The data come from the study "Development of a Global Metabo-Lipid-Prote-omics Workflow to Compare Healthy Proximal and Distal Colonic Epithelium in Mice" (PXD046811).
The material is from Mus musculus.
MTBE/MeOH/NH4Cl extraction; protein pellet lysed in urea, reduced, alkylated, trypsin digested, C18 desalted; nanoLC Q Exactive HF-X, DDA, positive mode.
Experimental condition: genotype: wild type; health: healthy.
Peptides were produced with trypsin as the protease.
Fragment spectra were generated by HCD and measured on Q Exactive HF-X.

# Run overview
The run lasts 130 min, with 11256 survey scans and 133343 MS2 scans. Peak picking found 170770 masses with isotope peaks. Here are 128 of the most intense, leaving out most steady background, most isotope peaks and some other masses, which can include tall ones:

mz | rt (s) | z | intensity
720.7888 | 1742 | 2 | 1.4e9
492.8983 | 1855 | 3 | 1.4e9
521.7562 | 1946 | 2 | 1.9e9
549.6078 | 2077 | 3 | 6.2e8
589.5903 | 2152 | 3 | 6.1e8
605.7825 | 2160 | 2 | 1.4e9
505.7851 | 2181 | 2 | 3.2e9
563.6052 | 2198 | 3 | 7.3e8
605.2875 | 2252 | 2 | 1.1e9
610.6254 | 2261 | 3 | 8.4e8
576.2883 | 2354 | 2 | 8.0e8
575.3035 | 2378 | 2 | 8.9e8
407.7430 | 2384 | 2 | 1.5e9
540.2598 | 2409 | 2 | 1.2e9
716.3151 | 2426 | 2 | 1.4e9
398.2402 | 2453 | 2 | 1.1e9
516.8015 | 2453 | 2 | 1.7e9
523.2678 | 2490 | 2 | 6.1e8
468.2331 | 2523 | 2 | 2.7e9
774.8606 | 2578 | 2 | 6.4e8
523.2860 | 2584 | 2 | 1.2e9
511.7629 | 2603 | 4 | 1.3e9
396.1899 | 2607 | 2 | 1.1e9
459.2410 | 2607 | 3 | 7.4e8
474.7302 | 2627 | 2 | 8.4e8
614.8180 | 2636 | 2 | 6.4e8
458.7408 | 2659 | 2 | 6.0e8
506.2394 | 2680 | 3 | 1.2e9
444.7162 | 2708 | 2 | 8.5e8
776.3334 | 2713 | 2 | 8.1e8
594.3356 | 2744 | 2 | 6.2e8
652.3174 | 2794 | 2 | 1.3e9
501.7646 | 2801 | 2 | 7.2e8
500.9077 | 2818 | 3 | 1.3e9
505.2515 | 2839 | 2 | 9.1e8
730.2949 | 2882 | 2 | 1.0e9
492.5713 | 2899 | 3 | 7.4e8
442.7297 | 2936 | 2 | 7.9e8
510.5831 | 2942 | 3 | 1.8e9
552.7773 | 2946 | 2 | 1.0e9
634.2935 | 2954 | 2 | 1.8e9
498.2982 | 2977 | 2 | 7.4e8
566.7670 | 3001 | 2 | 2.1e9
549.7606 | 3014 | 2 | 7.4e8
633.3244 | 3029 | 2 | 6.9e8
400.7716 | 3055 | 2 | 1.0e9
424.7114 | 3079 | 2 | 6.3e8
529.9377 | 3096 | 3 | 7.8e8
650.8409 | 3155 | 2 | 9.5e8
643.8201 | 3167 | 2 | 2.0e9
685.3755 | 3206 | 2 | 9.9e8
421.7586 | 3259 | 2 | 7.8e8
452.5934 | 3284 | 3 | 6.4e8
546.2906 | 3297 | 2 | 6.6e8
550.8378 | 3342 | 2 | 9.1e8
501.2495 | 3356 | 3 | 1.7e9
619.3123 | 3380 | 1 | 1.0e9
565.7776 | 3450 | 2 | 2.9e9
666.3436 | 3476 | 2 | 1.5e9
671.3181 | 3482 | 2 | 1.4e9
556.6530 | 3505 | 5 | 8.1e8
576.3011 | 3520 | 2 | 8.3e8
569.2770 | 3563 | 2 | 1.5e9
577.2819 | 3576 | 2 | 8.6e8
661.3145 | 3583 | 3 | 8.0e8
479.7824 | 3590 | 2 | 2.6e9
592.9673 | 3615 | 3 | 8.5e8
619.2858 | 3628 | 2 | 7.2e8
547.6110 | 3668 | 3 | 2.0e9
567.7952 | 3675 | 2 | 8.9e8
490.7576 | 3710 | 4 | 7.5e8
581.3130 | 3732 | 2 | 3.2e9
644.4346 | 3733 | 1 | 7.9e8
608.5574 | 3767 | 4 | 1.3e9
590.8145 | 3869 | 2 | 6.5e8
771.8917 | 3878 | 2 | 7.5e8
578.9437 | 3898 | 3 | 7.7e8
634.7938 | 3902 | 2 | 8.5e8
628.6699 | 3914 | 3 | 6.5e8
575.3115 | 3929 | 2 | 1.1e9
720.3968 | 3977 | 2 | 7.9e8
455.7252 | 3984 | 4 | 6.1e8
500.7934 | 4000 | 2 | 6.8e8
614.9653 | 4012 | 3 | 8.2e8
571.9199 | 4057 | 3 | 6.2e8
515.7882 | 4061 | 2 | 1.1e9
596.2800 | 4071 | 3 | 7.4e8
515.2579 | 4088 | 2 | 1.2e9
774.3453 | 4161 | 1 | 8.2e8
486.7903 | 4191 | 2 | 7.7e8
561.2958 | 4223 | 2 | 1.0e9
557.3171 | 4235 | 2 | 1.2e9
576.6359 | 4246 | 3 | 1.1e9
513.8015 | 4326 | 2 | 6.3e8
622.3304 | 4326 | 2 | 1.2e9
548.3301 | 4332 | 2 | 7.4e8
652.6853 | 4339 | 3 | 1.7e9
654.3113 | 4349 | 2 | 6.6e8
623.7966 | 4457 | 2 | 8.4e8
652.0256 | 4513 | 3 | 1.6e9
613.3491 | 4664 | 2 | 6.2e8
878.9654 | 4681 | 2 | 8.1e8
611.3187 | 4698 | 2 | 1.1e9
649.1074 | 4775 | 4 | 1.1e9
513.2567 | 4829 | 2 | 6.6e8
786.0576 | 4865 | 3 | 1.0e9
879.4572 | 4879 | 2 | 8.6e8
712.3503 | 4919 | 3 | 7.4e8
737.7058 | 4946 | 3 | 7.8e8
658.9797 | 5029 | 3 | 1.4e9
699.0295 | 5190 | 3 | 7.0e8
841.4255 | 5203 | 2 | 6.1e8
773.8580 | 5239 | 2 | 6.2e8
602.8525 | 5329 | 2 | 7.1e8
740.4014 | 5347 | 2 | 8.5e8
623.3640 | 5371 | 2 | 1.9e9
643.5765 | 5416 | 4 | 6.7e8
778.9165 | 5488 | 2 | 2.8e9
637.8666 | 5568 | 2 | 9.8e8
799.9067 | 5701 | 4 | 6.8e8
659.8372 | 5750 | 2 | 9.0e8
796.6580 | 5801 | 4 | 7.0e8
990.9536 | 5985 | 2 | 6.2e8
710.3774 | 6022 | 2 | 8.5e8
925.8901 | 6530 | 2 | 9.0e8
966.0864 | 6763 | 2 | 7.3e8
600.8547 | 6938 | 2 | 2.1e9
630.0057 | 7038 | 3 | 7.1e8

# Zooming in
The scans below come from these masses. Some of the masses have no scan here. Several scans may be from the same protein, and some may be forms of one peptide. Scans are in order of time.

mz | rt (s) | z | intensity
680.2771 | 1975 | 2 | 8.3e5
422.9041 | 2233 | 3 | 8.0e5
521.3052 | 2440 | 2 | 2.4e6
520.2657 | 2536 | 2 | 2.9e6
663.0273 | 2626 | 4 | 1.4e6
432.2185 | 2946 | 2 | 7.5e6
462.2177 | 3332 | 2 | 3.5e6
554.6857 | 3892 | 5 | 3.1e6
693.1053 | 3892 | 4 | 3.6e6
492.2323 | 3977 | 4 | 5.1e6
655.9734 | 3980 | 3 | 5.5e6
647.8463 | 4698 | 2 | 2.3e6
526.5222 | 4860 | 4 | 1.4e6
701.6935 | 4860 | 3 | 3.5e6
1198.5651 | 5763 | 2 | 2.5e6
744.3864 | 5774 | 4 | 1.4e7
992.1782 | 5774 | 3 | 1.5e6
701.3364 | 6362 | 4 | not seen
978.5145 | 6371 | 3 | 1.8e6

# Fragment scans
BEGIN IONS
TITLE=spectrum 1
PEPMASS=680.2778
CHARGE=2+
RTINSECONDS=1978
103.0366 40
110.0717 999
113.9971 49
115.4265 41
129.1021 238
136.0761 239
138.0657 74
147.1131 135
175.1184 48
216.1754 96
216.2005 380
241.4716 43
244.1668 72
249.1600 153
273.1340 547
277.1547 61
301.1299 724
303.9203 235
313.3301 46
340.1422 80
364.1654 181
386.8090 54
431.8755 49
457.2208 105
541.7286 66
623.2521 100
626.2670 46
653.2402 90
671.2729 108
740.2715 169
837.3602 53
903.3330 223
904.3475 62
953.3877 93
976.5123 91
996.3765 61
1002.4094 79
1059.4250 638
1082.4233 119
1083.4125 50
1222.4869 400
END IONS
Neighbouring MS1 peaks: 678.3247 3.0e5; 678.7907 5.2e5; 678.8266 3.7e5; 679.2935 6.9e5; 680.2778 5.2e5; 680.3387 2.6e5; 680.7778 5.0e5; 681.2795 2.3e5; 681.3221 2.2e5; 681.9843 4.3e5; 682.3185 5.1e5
Labelled peaks: 147.1131 [y1 +K]; 364.1654 [y3 +GC[Carbamidomethyl]]; 653.2402 [y5 +C[Carbamidomethyl]E]; 740.2715 [y6 +S]; 903.3330 [y7 +Y]; 1002.4094 [y8 +V]; 1059.4250 [y9 +G]; 1222.4869 [y10 +Y]; 301.1299 [b2 +HY]; 457.2208 [b4 +GV]; 129.1021 [y1-H2O]; 340.1422 [b3-H2O]; 273.1340 [a2]; 671.2729 [prec-H2O^2]; 110.0717 [imm(H)]; 136.0761 [imm(Y)]
Rank 1: HYGVYSC[Carbamidomethyl]EGC[Carbamidomethyl]K
Conf.: almost certain, 99%

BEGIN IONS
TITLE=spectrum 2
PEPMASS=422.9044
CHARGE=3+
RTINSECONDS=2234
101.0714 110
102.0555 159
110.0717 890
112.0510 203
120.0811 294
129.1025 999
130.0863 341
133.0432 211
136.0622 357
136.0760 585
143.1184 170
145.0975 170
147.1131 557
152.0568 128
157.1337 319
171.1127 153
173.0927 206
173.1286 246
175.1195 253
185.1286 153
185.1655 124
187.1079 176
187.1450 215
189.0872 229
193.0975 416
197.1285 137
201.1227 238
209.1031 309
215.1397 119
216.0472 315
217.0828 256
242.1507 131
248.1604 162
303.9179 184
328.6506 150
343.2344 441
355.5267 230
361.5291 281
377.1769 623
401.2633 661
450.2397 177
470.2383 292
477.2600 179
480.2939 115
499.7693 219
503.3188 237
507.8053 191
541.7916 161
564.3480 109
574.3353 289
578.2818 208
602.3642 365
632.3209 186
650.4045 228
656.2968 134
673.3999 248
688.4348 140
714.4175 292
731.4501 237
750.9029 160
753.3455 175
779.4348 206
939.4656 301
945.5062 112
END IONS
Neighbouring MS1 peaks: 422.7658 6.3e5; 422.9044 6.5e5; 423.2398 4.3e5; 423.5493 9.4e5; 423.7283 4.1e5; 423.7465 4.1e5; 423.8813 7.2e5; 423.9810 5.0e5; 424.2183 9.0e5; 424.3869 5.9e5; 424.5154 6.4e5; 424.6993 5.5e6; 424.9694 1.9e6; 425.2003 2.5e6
Labelled peaks: 147.1131 [y1 +K]; 248.1604 [y2 +T]; 541.7916 [y9^2]; 361.5291 [y9^3]; 185.1286 [b2 +LA]; 129.1025 [y1-H2O]; 130.0863 [y1-NH3]; 157.1337 [a2]; 101.0714 [imm(Q)]; 110.0717 [imm(H)]; 120.0811 [imm(F)]
Rank 1: LAHALFHTQTK
Conf.: almost certain, 99%

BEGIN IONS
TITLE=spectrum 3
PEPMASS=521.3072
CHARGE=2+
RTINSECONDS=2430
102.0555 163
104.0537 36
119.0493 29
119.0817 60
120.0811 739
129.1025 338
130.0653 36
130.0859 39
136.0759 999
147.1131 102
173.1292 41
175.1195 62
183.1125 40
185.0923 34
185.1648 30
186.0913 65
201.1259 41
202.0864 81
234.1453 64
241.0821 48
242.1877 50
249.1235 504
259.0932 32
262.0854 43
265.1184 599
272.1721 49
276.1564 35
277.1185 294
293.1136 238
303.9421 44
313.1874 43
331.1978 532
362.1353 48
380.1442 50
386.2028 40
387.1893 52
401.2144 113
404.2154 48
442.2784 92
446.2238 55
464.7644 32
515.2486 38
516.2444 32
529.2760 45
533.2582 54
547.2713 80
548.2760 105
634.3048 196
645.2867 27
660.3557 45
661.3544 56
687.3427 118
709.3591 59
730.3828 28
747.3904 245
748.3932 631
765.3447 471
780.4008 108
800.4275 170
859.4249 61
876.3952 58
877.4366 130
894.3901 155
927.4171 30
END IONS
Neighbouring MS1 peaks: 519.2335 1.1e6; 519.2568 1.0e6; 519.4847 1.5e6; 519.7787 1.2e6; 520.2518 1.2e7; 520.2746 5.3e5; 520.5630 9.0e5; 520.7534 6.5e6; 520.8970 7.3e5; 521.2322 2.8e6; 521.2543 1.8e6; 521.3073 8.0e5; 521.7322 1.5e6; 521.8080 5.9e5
Labelled peaks: 175.1195 [y1 +R]; 529.2760 [y4 +PQE]; 687.3427 [y6 +SA]; 800.4275 [y7 +I]; 464.7644 [y8^2 +K]; 242.1877 [b2 +IK]; 102.0555 [imm(E)]
Rank 1: IKISAPQER
Conf.: highly likely, 90%
Looks chimeric with: YESLTDPSK (2+), giving 147.1131 [y1]; 234.1453 [y2]; 293.1136 [b2]; 331.1978 [y3]; 380.1442 [b3]; 446.2238 [y4]; 547.2713 [y5]; 660.3557 [y6]; 747.3904 [y7]

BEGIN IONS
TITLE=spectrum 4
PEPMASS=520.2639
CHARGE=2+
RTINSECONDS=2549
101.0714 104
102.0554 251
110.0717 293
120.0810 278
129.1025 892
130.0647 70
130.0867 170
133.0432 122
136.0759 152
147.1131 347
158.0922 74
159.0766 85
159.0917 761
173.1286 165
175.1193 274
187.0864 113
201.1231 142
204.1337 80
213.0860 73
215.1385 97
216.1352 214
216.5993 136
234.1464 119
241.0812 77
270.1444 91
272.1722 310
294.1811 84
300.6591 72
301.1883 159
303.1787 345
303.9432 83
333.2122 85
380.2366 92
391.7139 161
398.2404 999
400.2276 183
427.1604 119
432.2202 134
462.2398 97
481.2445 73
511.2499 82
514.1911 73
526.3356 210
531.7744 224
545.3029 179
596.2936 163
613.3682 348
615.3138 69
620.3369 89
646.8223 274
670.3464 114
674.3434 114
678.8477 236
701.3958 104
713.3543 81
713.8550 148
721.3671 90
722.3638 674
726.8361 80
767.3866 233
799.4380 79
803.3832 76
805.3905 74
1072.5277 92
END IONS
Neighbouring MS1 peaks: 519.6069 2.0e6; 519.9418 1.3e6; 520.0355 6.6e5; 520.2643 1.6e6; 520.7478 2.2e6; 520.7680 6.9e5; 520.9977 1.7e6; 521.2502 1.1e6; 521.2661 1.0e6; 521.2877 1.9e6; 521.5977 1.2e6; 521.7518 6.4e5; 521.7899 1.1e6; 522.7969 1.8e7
Labelled peaks: 147.1131 [y1 +K]; 204.1337 [y2 +G]; 301.1883 [y3 +P]; 398.2404 [y4 +P]; 526.3356 [y5 +K]; 613.3682 [y6 +S]; 799.4380 [y7 +W]; 400.2276 [y7^2]; 241.0812 [b2 +[Gln->pyro-Glu]-QE]; 427.1604 [b3 +W]; 514.1911 [b4 +S]; 129.1025 [y1-H2O]; 130.0867 [y1-NH3]; 391.7139 [y7-NH3^2]; 213.0860 [a2]; 511.2499 [prec-H2O^2]; 101.0714 [imm(Q)]; 102.0554 [imm(E)]; 159.0917 [imm(W)]
Rank 1: [Gln->pyro-Glu]-QEWSKPPGK
Conf.: almost certain, 99%

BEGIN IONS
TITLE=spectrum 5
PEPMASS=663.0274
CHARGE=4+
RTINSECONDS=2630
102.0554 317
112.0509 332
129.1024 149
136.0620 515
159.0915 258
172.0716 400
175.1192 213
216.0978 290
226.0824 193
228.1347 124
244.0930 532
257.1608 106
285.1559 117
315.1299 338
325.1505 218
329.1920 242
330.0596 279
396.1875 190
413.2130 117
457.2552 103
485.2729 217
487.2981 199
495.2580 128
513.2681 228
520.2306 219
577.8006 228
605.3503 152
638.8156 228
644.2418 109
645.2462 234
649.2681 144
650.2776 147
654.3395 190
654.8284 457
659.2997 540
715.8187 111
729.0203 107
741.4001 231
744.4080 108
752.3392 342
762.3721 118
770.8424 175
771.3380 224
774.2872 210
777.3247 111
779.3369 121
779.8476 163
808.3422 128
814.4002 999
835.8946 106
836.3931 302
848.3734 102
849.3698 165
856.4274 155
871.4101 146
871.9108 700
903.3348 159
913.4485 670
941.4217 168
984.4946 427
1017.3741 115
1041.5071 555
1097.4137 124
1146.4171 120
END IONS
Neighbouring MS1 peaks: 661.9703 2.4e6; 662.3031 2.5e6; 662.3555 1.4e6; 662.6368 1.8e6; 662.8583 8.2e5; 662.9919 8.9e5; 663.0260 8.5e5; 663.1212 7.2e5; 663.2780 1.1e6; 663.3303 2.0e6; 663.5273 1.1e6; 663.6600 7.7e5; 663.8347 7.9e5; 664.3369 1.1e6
Labelled peaks: 175.1192 [y1 +R]; 487.2981 [y4 +PSK]; 659.2997 [y11^2]; 752.3392 [y12^2 +W]; 645.2462 [b5]; 774.2872 [b6 +E]; 903.3348 [b7 +E]; 1017.3741 [b8 +N]; 1146.4171 [b9 +E]; 808.3422 [y13-NH3^2]; 102.0554 [imm(E)]; 159.0915 [imm(W)]
Rank 1: REDEDEENEWGEEEEEQPSKR
Conf.: highly likely, 90%
Looks chimeric with: NEAIQAAHDSVAQEGQC[Carbamidomethyl]R (3+), giving 244.0930 [b2]; 315.1299 [b3]; 520.2306 [y4]; 649.2681 [y5]; 848.3734 [y7]

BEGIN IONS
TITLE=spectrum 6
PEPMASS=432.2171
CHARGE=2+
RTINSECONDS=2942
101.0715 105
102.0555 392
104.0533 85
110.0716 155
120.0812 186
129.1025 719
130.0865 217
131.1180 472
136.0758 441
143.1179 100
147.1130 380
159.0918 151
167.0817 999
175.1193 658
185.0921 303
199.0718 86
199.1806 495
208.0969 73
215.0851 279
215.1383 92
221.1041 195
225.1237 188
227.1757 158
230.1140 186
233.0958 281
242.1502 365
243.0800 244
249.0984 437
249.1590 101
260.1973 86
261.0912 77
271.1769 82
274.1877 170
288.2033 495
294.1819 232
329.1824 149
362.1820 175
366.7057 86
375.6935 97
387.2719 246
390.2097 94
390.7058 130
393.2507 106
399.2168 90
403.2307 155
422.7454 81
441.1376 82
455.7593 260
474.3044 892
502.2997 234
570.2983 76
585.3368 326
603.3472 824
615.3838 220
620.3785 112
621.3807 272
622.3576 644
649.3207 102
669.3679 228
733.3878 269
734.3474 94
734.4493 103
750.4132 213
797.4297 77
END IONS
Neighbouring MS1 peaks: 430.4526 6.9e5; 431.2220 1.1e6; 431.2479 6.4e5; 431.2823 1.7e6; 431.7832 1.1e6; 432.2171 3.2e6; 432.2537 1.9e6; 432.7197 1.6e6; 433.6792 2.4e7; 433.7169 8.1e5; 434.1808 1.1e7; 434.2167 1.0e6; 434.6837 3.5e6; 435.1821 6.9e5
Labelled peaks: 175.1193 [y1 +R]; 288.2033 [y2 +L]; 387.2719 [y3 +V]; 474.3044 [y4 +S]; 603.3472 [y5 +E]; 261.0912 [b2 +EM]; 271.1769 [y2-NH3]; 585.3368 [y5-H2O]; 243.0800 [b2-H2O]; 102.0555 [a1]; 233.0958 [a2]; 104.0533 [imm(M)]
Rank 1: EMESVLR
Conf.: almost certain, 99%

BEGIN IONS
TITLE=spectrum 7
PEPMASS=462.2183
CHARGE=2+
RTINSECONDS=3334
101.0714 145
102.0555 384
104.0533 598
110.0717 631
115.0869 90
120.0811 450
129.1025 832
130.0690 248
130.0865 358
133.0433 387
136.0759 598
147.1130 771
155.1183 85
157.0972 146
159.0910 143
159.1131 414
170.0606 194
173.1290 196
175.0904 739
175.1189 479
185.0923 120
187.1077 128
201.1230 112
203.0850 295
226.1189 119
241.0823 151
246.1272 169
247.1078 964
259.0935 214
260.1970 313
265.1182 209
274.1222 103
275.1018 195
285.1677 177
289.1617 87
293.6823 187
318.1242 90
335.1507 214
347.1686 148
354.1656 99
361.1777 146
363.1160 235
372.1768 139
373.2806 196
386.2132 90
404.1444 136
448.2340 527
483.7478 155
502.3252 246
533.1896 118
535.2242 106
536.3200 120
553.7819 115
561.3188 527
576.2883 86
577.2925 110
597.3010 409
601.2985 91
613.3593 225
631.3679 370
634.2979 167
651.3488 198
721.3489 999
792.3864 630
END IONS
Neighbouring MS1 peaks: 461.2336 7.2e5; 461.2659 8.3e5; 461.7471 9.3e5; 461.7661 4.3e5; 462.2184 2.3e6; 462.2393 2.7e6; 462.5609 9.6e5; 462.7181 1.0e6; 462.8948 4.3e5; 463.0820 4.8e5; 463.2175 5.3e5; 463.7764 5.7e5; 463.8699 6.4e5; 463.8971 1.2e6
Labelled peaks: 175.1189 [y1 +R]; 335.1507 [y2 +C[Carbamidomethyl]]; 448.2340 [y3 +L]; 561.3188 [y4 +L]; 721.3489 [y5 +C[Carbamidomethyl]]; 361.1777 [y5^2]; 792.3864 [y6 +A]; 203.0850 [b2 +MA]; 363.1160 [b3 +C[Carbamidomethyl]]; 318.1242 [y2-NH3]; 175.0904 [a2]; 104.0533 [imm(M)]; 133.0433 [imm(C(cam))]
Rank 1: MAC[Carbamidomethyl]LLC[Carbamidomethyl]R
Conf.: almost certain, 99%

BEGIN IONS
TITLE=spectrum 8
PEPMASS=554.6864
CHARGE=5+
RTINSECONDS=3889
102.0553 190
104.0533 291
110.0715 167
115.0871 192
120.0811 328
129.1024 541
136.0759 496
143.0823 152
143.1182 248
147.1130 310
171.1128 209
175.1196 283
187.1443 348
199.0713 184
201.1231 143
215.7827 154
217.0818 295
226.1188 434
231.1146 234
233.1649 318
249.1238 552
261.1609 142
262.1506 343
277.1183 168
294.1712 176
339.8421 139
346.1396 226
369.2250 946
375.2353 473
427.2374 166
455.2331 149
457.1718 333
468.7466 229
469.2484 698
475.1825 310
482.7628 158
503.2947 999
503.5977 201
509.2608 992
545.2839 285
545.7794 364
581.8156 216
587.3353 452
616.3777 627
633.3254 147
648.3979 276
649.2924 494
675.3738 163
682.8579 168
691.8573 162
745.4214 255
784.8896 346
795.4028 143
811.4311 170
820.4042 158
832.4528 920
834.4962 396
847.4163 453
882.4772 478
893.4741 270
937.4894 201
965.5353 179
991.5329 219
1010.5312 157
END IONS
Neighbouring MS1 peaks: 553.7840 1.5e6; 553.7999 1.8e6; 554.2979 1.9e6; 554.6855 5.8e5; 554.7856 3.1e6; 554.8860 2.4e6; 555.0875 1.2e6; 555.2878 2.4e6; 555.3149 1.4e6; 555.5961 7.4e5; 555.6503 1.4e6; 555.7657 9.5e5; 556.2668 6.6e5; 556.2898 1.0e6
Labelled peaks: 175.1196 [y1 +R]; 369.2250 [y3 +PP]; 509.2608 [y9^2]; 339.8421 [y9^3]; 581.8156 [b10^2]; 691.8573 [b12^2 +YG]; 784.8896 [b14^2 +AD]; 820.4042 [b15^2 +A]; 1010.5312 [b19^2]; 682.8579 [b12-H2O^2]; 649.2924 [int. PGIHED]; 102.0553 [imm(E)]; 110.0715 [imm(H)]; 136.0759 [imm(Y)]
Rank 1: THQKPIIQSEYGADAIPGIHEDPPR
Conf.: highly likely, 90%
Looks chimeric with: EFSEIQLSR (2+), giving 262.1506 [y2]; 277.1183 [b2]; 375.2353 [y3]; 503.2947 [y4]; 616.3777 [y5]; 745.4214 [y6]; 832.4528 [y7]; 847.4163 [b7]

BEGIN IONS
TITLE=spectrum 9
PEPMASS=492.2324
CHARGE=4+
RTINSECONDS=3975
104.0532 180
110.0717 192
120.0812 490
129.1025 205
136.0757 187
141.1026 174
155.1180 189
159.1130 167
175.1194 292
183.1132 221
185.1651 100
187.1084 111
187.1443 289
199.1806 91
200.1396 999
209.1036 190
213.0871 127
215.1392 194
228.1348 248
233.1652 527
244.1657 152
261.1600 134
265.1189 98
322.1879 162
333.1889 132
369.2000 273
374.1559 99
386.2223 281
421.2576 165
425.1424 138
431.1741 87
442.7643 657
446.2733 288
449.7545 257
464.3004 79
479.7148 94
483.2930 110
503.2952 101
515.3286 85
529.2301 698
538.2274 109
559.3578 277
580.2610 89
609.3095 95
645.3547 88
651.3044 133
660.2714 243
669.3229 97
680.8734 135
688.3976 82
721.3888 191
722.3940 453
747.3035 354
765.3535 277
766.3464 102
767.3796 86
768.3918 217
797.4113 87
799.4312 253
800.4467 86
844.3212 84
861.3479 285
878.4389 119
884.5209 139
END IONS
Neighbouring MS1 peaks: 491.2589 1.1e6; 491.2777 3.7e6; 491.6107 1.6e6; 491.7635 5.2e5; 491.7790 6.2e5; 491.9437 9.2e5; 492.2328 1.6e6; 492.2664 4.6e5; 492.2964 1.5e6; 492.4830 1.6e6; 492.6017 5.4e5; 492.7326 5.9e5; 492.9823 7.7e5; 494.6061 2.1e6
Labelled peaks: 175.1194 [y1 +R]; 369.2000 [y3 +GH]; 529.2301 [y4 +C[Carbamidomethyl]]; 265.1189 [y4^2]; 660.2714 [y5 +M]; 747.3035 [y6 +S]; 374.1559 [y6^2]; 861.3479 [y7 +N]; 431.1741 [y7^2]; 580.2610 [y15^3]; 228.1348 [b2 +NI]; 765.3535 [b7]; 878.4389 [b8 +I]; 844.3212 [y7-NH3]; 200.1396 [a2]; 421.2576 [int. GHII]; 425.1424 [int. DDGH]; 104.0532 [imm(M)]; 110.0717 [imm(H)]
Rank 1: NIDDGHIININSMC[Carbamidomethyl]GHR
Conf.: almost certain, 99%

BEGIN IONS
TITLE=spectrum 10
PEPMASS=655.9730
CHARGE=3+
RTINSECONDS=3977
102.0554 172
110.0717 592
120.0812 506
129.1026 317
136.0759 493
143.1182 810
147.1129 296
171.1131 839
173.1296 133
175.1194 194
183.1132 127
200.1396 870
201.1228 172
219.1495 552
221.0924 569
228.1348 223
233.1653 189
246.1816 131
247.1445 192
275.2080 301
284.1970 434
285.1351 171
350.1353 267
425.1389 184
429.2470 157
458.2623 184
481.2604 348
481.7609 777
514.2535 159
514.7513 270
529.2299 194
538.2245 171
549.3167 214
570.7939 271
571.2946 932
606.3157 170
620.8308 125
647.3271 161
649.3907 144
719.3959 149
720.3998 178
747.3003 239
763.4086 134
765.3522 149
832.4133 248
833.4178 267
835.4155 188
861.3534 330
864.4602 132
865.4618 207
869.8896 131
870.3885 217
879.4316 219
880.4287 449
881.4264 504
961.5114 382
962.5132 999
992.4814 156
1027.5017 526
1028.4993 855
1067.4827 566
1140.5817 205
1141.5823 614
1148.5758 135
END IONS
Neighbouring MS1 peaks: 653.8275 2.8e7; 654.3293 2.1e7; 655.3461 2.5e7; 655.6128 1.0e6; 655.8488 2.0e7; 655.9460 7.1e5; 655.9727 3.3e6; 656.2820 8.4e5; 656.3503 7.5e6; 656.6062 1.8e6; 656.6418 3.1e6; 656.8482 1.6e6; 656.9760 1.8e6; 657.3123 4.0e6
Same neutral mass as scan 9, at another charge and at about the same time. Recurring here: that scan's b2, b7, y1, y4, y6 and y7.
Labelled peaks: 175.1194 [y1 +R]; 529.2299 [y4 +C[Carbamidomethyl]GH]; 747.3003 [y6 +SM]; 861.3534 [y7 +N]; 869.8896 [y15^2]; 228.1348 [b2 +NI]; 765.3522 [b7]; 992.4814 [b9 +IN]; 200.1396 [a2]; 110.0717 [imm(H)]; 870.3885 [y15^2 13C]
Rank 1: NIDDGHIININSMC[Carbamidomethyl]GHR
Conf.: highly likely, 90%

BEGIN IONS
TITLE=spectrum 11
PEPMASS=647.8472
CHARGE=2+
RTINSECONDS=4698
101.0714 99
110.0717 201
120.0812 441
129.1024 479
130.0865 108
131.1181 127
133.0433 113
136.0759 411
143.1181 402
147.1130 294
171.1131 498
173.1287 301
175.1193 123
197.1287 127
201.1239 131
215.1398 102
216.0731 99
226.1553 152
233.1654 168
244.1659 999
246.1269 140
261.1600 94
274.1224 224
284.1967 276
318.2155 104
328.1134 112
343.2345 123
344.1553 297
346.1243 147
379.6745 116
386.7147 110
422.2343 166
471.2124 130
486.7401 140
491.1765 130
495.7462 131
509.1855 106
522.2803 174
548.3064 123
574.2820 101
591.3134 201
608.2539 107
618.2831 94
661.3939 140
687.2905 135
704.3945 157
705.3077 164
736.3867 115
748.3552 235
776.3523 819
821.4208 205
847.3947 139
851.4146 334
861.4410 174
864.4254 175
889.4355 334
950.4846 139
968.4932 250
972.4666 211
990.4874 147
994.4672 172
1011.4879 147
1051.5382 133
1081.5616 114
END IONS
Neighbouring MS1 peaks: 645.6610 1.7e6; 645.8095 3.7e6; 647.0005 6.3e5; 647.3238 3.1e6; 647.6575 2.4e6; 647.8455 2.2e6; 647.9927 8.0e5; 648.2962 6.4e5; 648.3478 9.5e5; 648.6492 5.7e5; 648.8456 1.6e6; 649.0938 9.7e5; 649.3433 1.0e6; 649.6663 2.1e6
Labelled peaks: 147.1130 [y1 +K]; 318.2155 [y2 +K[Carbamyl]]; 591.3134 [y5 +SAD]; 704.3945 [y6 +L]; 864.4254 [y7 +C[Carbamidomethyl]]; 1011.4879 [y8 +F]; 171.1131 [b2 +AV]; 284.1967 [b3 +I]; 129.1024 [y1-H2O]; 130.0865 [y1-NH3]; 574.2820 [y5-NH3]; 847.3947 [y7-NH3]; 994.4672 [y8-NH3]; 143.1181 [a2]; 120.0812 [imm(F)]; 133.0433 [imm(C(cam))]
Rank 1: AVIFC[Carbamidomethyl]LSADK[Carbamyl]K
Conf.: highly likely, 90%

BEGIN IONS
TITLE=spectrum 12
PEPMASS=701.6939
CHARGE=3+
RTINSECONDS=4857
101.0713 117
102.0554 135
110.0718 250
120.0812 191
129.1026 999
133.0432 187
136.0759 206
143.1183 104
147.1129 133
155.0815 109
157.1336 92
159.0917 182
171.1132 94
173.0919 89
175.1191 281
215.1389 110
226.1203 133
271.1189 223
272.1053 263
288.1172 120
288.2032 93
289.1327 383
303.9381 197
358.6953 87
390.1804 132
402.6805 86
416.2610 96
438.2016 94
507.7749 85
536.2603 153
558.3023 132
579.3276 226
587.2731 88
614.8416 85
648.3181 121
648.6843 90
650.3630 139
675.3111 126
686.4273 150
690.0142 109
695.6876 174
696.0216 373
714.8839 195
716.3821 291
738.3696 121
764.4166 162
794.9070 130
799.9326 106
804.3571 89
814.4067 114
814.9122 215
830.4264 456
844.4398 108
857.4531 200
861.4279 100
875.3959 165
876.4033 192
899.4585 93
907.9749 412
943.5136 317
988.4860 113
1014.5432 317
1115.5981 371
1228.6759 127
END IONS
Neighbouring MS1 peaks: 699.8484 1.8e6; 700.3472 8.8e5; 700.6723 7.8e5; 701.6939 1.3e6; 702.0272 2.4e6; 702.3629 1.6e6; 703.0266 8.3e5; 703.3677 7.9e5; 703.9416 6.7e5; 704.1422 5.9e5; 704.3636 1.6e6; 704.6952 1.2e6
Labelled peaks: 175.1191 [y1 +R]; 288.2032 [y2 +I]; 416.2610 [y3 +Q]; 579.3276 [y4 +Y]; 716.3821 [y5 +H]; 358.6953 [y5^2]; 830.4264 [y6 +N]; 943.5136 [y7 +L]; 1014.5432 [y8 +A]; 507.7749 [y8^2]; 1115.5981 [y9 +T]; 558.3023 [y9^2]; 1228.6759 [y10 +L]; 614.8416 [y10^2]; 650.3630 [y11^2 +A]; 714.8839 [y12^2 +E]; 764.4166 [y13^2 +V]; 799.9326 [y14^2 +A]; 857.4531 [y15^2 +D]; 907.9749 [y16^2 +T]; 289.1327 [b2 +C[Carbamidomethyl]K]; 390.1804 [b3 +T]; 675.3111 [b6 +DAV]; 804.3571 [b7 +E]; 402.6805 [b7^2]; 875.3959 [b8 +A]; 438.2016 [b8^2]; 988.4860 [b9 +L]; 899.4585 [y16-NH3^2]; 271.1189 [b2-H2O]; 272.1053 [b2-NH3]; 536.2603 [b10-H2O^2]; 133.0432 [a1]; 695.6876 [prec-H2O^3]; 696.0216 [prec-NH3^3]; 143.1183 [int. AV-CO]; 155.0815 [int. TA-H2O]; 171.1132 [int. AV]; 173.0919 [int. TA]; 215.1389 [int. LT]; 288.1172 [int. TDA]; 101.0713 [imm(Q)]; 102.0554 [imm(E)]; 110.0718 [imm(H)]; 136.0759 [imm(Y)]
Rank 1: C[Carbamidomethyl]KTDAVEALTALNHYQIR
Conf.: almost certain, 99%

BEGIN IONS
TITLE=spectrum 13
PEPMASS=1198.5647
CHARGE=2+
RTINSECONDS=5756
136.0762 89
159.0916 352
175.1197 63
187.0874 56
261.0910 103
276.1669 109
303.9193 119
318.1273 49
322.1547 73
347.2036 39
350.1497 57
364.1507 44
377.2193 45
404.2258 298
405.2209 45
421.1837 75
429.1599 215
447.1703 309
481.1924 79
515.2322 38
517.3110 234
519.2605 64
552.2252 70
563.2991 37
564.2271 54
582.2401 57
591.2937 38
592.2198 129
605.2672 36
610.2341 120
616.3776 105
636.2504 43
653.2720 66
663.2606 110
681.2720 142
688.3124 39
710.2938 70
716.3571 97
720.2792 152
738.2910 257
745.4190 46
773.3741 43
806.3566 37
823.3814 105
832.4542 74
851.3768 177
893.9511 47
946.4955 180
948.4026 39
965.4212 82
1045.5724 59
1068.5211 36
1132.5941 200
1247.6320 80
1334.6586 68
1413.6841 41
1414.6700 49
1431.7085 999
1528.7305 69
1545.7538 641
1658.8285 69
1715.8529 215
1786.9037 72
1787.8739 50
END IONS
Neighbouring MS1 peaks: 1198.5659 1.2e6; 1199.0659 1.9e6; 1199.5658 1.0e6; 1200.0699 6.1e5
Labelled peaks: 175.1197 [y1 +R]; 276.1669 [y2 +T]; 347.2036 [y3 +A]; 404.2258 [y4 +G]; 517.3110 [y5 +L]; 616.3776 [y6 +V]; 745.4190 [y7 +E]; 832.4542 [y8 +S]; 946.4955 [y9 +N]; 1045.5724 [y10 +V]; 1132.5941 [y11 +S]; 1247.6320 [y12 +D]; 1334.6586 [y13 +S]; 1431.7085 [y14 +P]; 716.3571 [y14^2]; 1545.7538 [y15 +N]; 773.3741 [y15^2]; 1658.8285 [y16 +I]; 1715.8529 [y17 +G]; 1786.9037 [y18 +A]; 893.9511 [y18^2]; 1068.5211 [y20^2 +WY]; 261.0910 [b2 +EM]; 447.1703 [b3 +W]; 610.2341 [b4 +Y]; 681.2720 [b5 +A]; 738.2910 [b6 +G]; 851.3768 [b7 +I]; 965.4212 [b8 +N]; 1413.6841 [y14-H2O]; 1414.6700 [y14-NH3]; 1528.7305 [y15-NH3]; 429.1599 [b3-H2O]; 592.2198 [b4-H2O]; 663.2606 [b5-H2O]; 720.2792 [b6-H2O]; 948.4026 [b8-NH3]; 582.2401 [a4]; 653.2720 [a5]; 710.2938 [a6]; 823.3814 [a7]; 318.1273 [int. MW]; 322.1547 [int. WY-CO]; 350.1497 [int. WY]; 481.1924 [int. MWY]; 552.2252 [int. MWYA]; 136.0762 [imm(Y)]; 159.0916 [imm(W)]
Rank 1: EMWYAGINPSDSVNSEVLGATR
Conf.: almost certain, 99%

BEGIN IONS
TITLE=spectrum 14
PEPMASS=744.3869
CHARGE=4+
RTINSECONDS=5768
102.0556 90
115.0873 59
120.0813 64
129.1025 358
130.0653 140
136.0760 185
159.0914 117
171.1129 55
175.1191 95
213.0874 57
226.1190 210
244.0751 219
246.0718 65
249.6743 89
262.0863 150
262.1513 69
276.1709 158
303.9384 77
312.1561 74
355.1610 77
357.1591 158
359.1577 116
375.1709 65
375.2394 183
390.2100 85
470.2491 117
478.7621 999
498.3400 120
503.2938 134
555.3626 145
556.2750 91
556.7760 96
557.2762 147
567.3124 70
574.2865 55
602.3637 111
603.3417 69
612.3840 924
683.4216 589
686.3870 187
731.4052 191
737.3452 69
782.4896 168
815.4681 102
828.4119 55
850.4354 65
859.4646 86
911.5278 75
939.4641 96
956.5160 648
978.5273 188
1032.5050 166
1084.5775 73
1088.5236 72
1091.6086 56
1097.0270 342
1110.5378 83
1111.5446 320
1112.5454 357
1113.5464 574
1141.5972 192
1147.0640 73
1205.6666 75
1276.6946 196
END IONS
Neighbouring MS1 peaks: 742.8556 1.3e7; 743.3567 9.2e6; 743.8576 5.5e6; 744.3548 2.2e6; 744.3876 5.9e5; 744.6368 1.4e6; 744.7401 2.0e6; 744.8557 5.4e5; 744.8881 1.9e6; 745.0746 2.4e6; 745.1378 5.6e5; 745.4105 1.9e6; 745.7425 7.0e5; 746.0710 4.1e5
Labelled peaks: 175.1191 [y1 +R]; 498.3400 [y4 +PIL]; 249.6743 [y4^2]; 555.3626 [y5 +G]; 612.3840 [y6 +G]; 683.4216 [y7 +A]; 782.4896 [y8 +V]; 911.5278 [y9 +E]; 276.1709 [b2 +FK]; 375.2394 [b3 +V]; 686.3870 [b6 +PDV]; 939.4641 [b17^2]; 1032.5050 [b18^2 +W]; 1097.0270 [b19^2 +E]; 312.1561 [int. VPD]; 102.0556 [imm(E)]; 120.0813 [imm(F)]; 159.0914 [imm(W)]
Rank 1: FKVPDVPQGTETPHTWGWEVAGGPILR
Conf.: highly likely, 90%
Looks chimeric with: KIPFTDIYIGGAPQEVLQSR (3+), giving 262.1513 [y2]; 390.2100 [y3]; 503.2938 [y4]; 602.3637 [y5]; 731.4052 [y6]; 815.4681 [b7]; 859.4646 [y7]; 956.5160 [y8]; 978.5273 [b8]; 1084.5775 [y10]; 1091.6086 [b9]; 1141.5972 [y11]; 1276.6946 [b12]

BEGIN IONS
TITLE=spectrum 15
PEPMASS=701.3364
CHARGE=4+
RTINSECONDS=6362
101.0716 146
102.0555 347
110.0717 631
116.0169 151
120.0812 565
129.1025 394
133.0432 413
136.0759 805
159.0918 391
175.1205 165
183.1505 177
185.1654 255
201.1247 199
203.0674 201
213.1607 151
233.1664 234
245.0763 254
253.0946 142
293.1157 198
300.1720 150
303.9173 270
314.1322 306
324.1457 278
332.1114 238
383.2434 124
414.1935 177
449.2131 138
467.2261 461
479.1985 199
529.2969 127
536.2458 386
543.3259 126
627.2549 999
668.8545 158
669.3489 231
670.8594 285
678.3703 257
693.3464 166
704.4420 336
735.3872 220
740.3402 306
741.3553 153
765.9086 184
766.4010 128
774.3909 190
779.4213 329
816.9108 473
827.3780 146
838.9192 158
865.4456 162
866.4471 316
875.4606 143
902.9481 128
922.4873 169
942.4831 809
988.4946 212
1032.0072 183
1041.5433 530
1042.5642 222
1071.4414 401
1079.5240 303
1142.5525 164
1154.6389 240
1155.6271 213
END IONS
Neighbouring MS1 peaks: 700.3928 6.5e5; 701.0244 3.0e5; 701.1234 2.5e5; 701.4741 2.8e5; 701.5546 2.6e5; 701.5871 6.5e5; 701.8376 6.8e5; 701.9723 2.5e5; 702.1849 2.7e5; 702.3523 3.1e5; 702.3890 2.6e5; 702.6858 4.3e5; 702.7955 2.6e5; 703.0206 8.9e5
Labelled peaks: 383.2434 [y3 +HVK]; 678.3703 [y6 +GHT]; 779.4213 [y7 +T]; 942.4831 [y8 +Y]; 1041.5433 [y9 +V]; 1154.6389 [y10 +L]; 670.8594 [y11^2 +W]; 735.3872 [y12^2 +E]; 816.9108 [y13^2 +Y]; 866.4471 [y14^2 +V]; 988.4946 [y16^2 +DE]; 1032.0072 [y17^2 +S]; 253.0946 [b2 +HD]; 467.2261 [b4 +TL]; 627.2549 [b5 +C[Carbamidomethyl]]; 314.1322 [b5^2]; 740.3402 [b6 +I]; 827.3780 [b7 +S]; 414.1935 [b7^2]; 1071.4414 [b9 +DE]; 129.1025 [y1-H2O]; 1079.5240 [y18-H2O^2]; 449.2131 [b4-H2O]; 185.1654 [int. LV-CO]; 201.1247 [int. IS]; 203.0674 [int. SD]; 213.1607 [int. LV]; 245.0763 [int. DE]; 293.1157 [int. YE]; 300.1720 [int. WL]; 332.1114 [int. SDE]; 102.0555 [imm(E)]; 110.0717 [imm(H)]; 133.0432 [imm(C(cam))]; 136.0759 [imm(Y)]; 159.0918 [imm(W)]
Rank 1: HDTLC[Carbamidomethyl]ISDEVYEWLVYTGHTHVK
Conf.: almost certain, 99%

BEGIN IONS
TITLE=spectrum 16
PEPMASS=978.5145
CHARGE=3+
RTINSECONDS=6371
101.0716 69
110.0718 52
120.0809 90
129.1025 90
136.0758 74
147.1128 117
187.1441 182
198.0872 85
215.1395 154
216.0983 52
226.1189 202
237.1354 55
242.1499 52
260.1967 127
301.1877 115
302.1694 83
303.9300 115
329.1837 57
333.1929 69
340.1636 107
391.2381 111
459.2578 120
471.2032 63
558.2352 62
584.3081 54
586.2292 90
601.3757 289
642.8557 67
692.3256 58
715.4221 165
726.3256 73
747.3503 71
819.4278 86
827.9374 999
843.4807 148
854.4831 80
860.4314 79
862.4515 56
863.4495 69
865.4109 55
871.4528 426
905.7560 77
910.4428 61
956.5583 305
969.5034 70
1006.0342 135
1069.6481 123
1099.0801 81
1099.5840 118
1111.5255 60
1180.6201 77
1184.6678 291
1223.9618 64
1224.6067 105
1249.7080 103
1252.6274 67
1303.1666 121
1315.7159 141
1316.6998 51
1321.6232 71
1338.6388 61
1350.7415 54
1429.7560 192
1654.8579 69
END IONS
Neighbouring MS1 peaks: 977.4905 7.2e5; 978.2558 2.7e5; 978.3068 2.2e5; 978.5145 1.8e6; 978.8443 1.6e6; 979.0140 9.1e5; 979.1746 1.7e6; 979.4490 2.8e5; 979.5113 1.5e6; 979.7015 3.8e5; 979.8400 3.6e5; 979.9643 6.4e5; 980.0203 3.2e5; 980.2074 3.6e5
Labelled peaks: 147.1128 [y1 +K]; 333.1929 [y2 +W]; 1249.7080 [y11]; 1350.7415 [y12 +T]; 854.4831 [y15^2 +PLF]; 1006.0342 [y18^2 +SES]; 1099.0801 [y20^2 +SV]; 1180.6201 [y21^2 +Y]; 1303.1666 [y24^2 +TGS]; 216.0983 [b3 +ASG]; 329.1837 [b4 +I]; 129.1025 [y1-H2O]; 198.0872 [b3-H2O]; 301.1877 [a4]; 110.0718 [imm(H)]; 120.0809 [imm(F)]; 136.0758 [imm(Y)]; 1099.5840 [y20^2 13C]
Rank 1: ASGITGSYSVSESPLFTPVHLNSGLVWK
Conf.: highly likely, 90%

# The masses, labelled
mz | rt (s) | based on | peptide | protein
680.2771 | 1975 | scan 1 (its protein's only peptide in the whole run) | HYGVYSC[Carbamidomethyl]EGC[Carbamidomethyl]K | Rxrb (or a close relative) (rests on one peptide)
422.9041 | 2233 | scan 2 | LAHALFHTQTK | Rab3gap2
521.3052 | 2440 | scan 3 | IKISAPQER | Actr1b
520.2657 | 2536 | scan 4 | [Gln->pyro-Glu]-QEWSKPPGK | Misp
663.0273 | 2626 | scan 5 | REDEDEENEWGEEEEEQPSKR | Sart3
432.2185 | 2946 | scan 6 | EMESVLR | Misp
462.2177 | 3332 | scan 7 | MAC[Carbamidomethyl]LLC[Carbamidomethyl]R | Rbm5
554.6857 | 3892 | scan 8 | THQKPIIQSEYGADAIPGIHEDPPR | Gusb
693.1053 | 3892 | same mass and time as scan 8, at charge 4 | THQKPIIQSEYGADAIPGIHEDPPR | Gusb
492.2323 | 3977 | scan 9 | NIDDGHIININSMC[Carbamidomethyl]GHR | Dhrs11
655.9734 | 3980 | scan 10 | NIDDGHIININSMC[Carbamidomethyl]GHR | Dhrs11
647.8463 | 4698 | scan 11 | AVIFC[Carbamidomethyl]LSADK[Carbamyl]K | Dstn
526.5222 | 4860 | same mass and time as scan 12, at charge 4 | C[Carbamidomethyl]KTDAVEALTALNHYQIR | Hnrnpll
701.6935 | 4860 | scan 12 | C[Carbamidomethyl]KTDAVEALTALNHYQIR | Hnrnpll
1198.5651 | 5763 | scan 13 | EMWYAGINPSDSVNSEVLGATR | Misp
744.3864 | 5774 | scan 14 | FKVPDVPQGTETPHTWGWEVAGGPILR | Misp
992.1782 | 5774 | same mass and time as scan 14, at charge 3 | FKVPDVPQGTETPHTWGWEVAGGPILR | Misp
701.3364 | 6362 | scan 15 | HDTLC[Carbamidomethyl]ISDEVYEWLVYTGHTHVK | Kyat3
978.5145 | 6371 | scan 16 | ASGITGSYSVSESPLFTPVHLNSGLVWK | Misp

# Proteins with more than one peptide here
- Scans 4, 6, 13, 14 and 16: 5 peptides of Mitotic interactor and substrate of PLK1 (Misp, Q9D279). These scans cover residues 450-458, 477-503, 516-522, 560-587 and 604-625 of its 648 residues.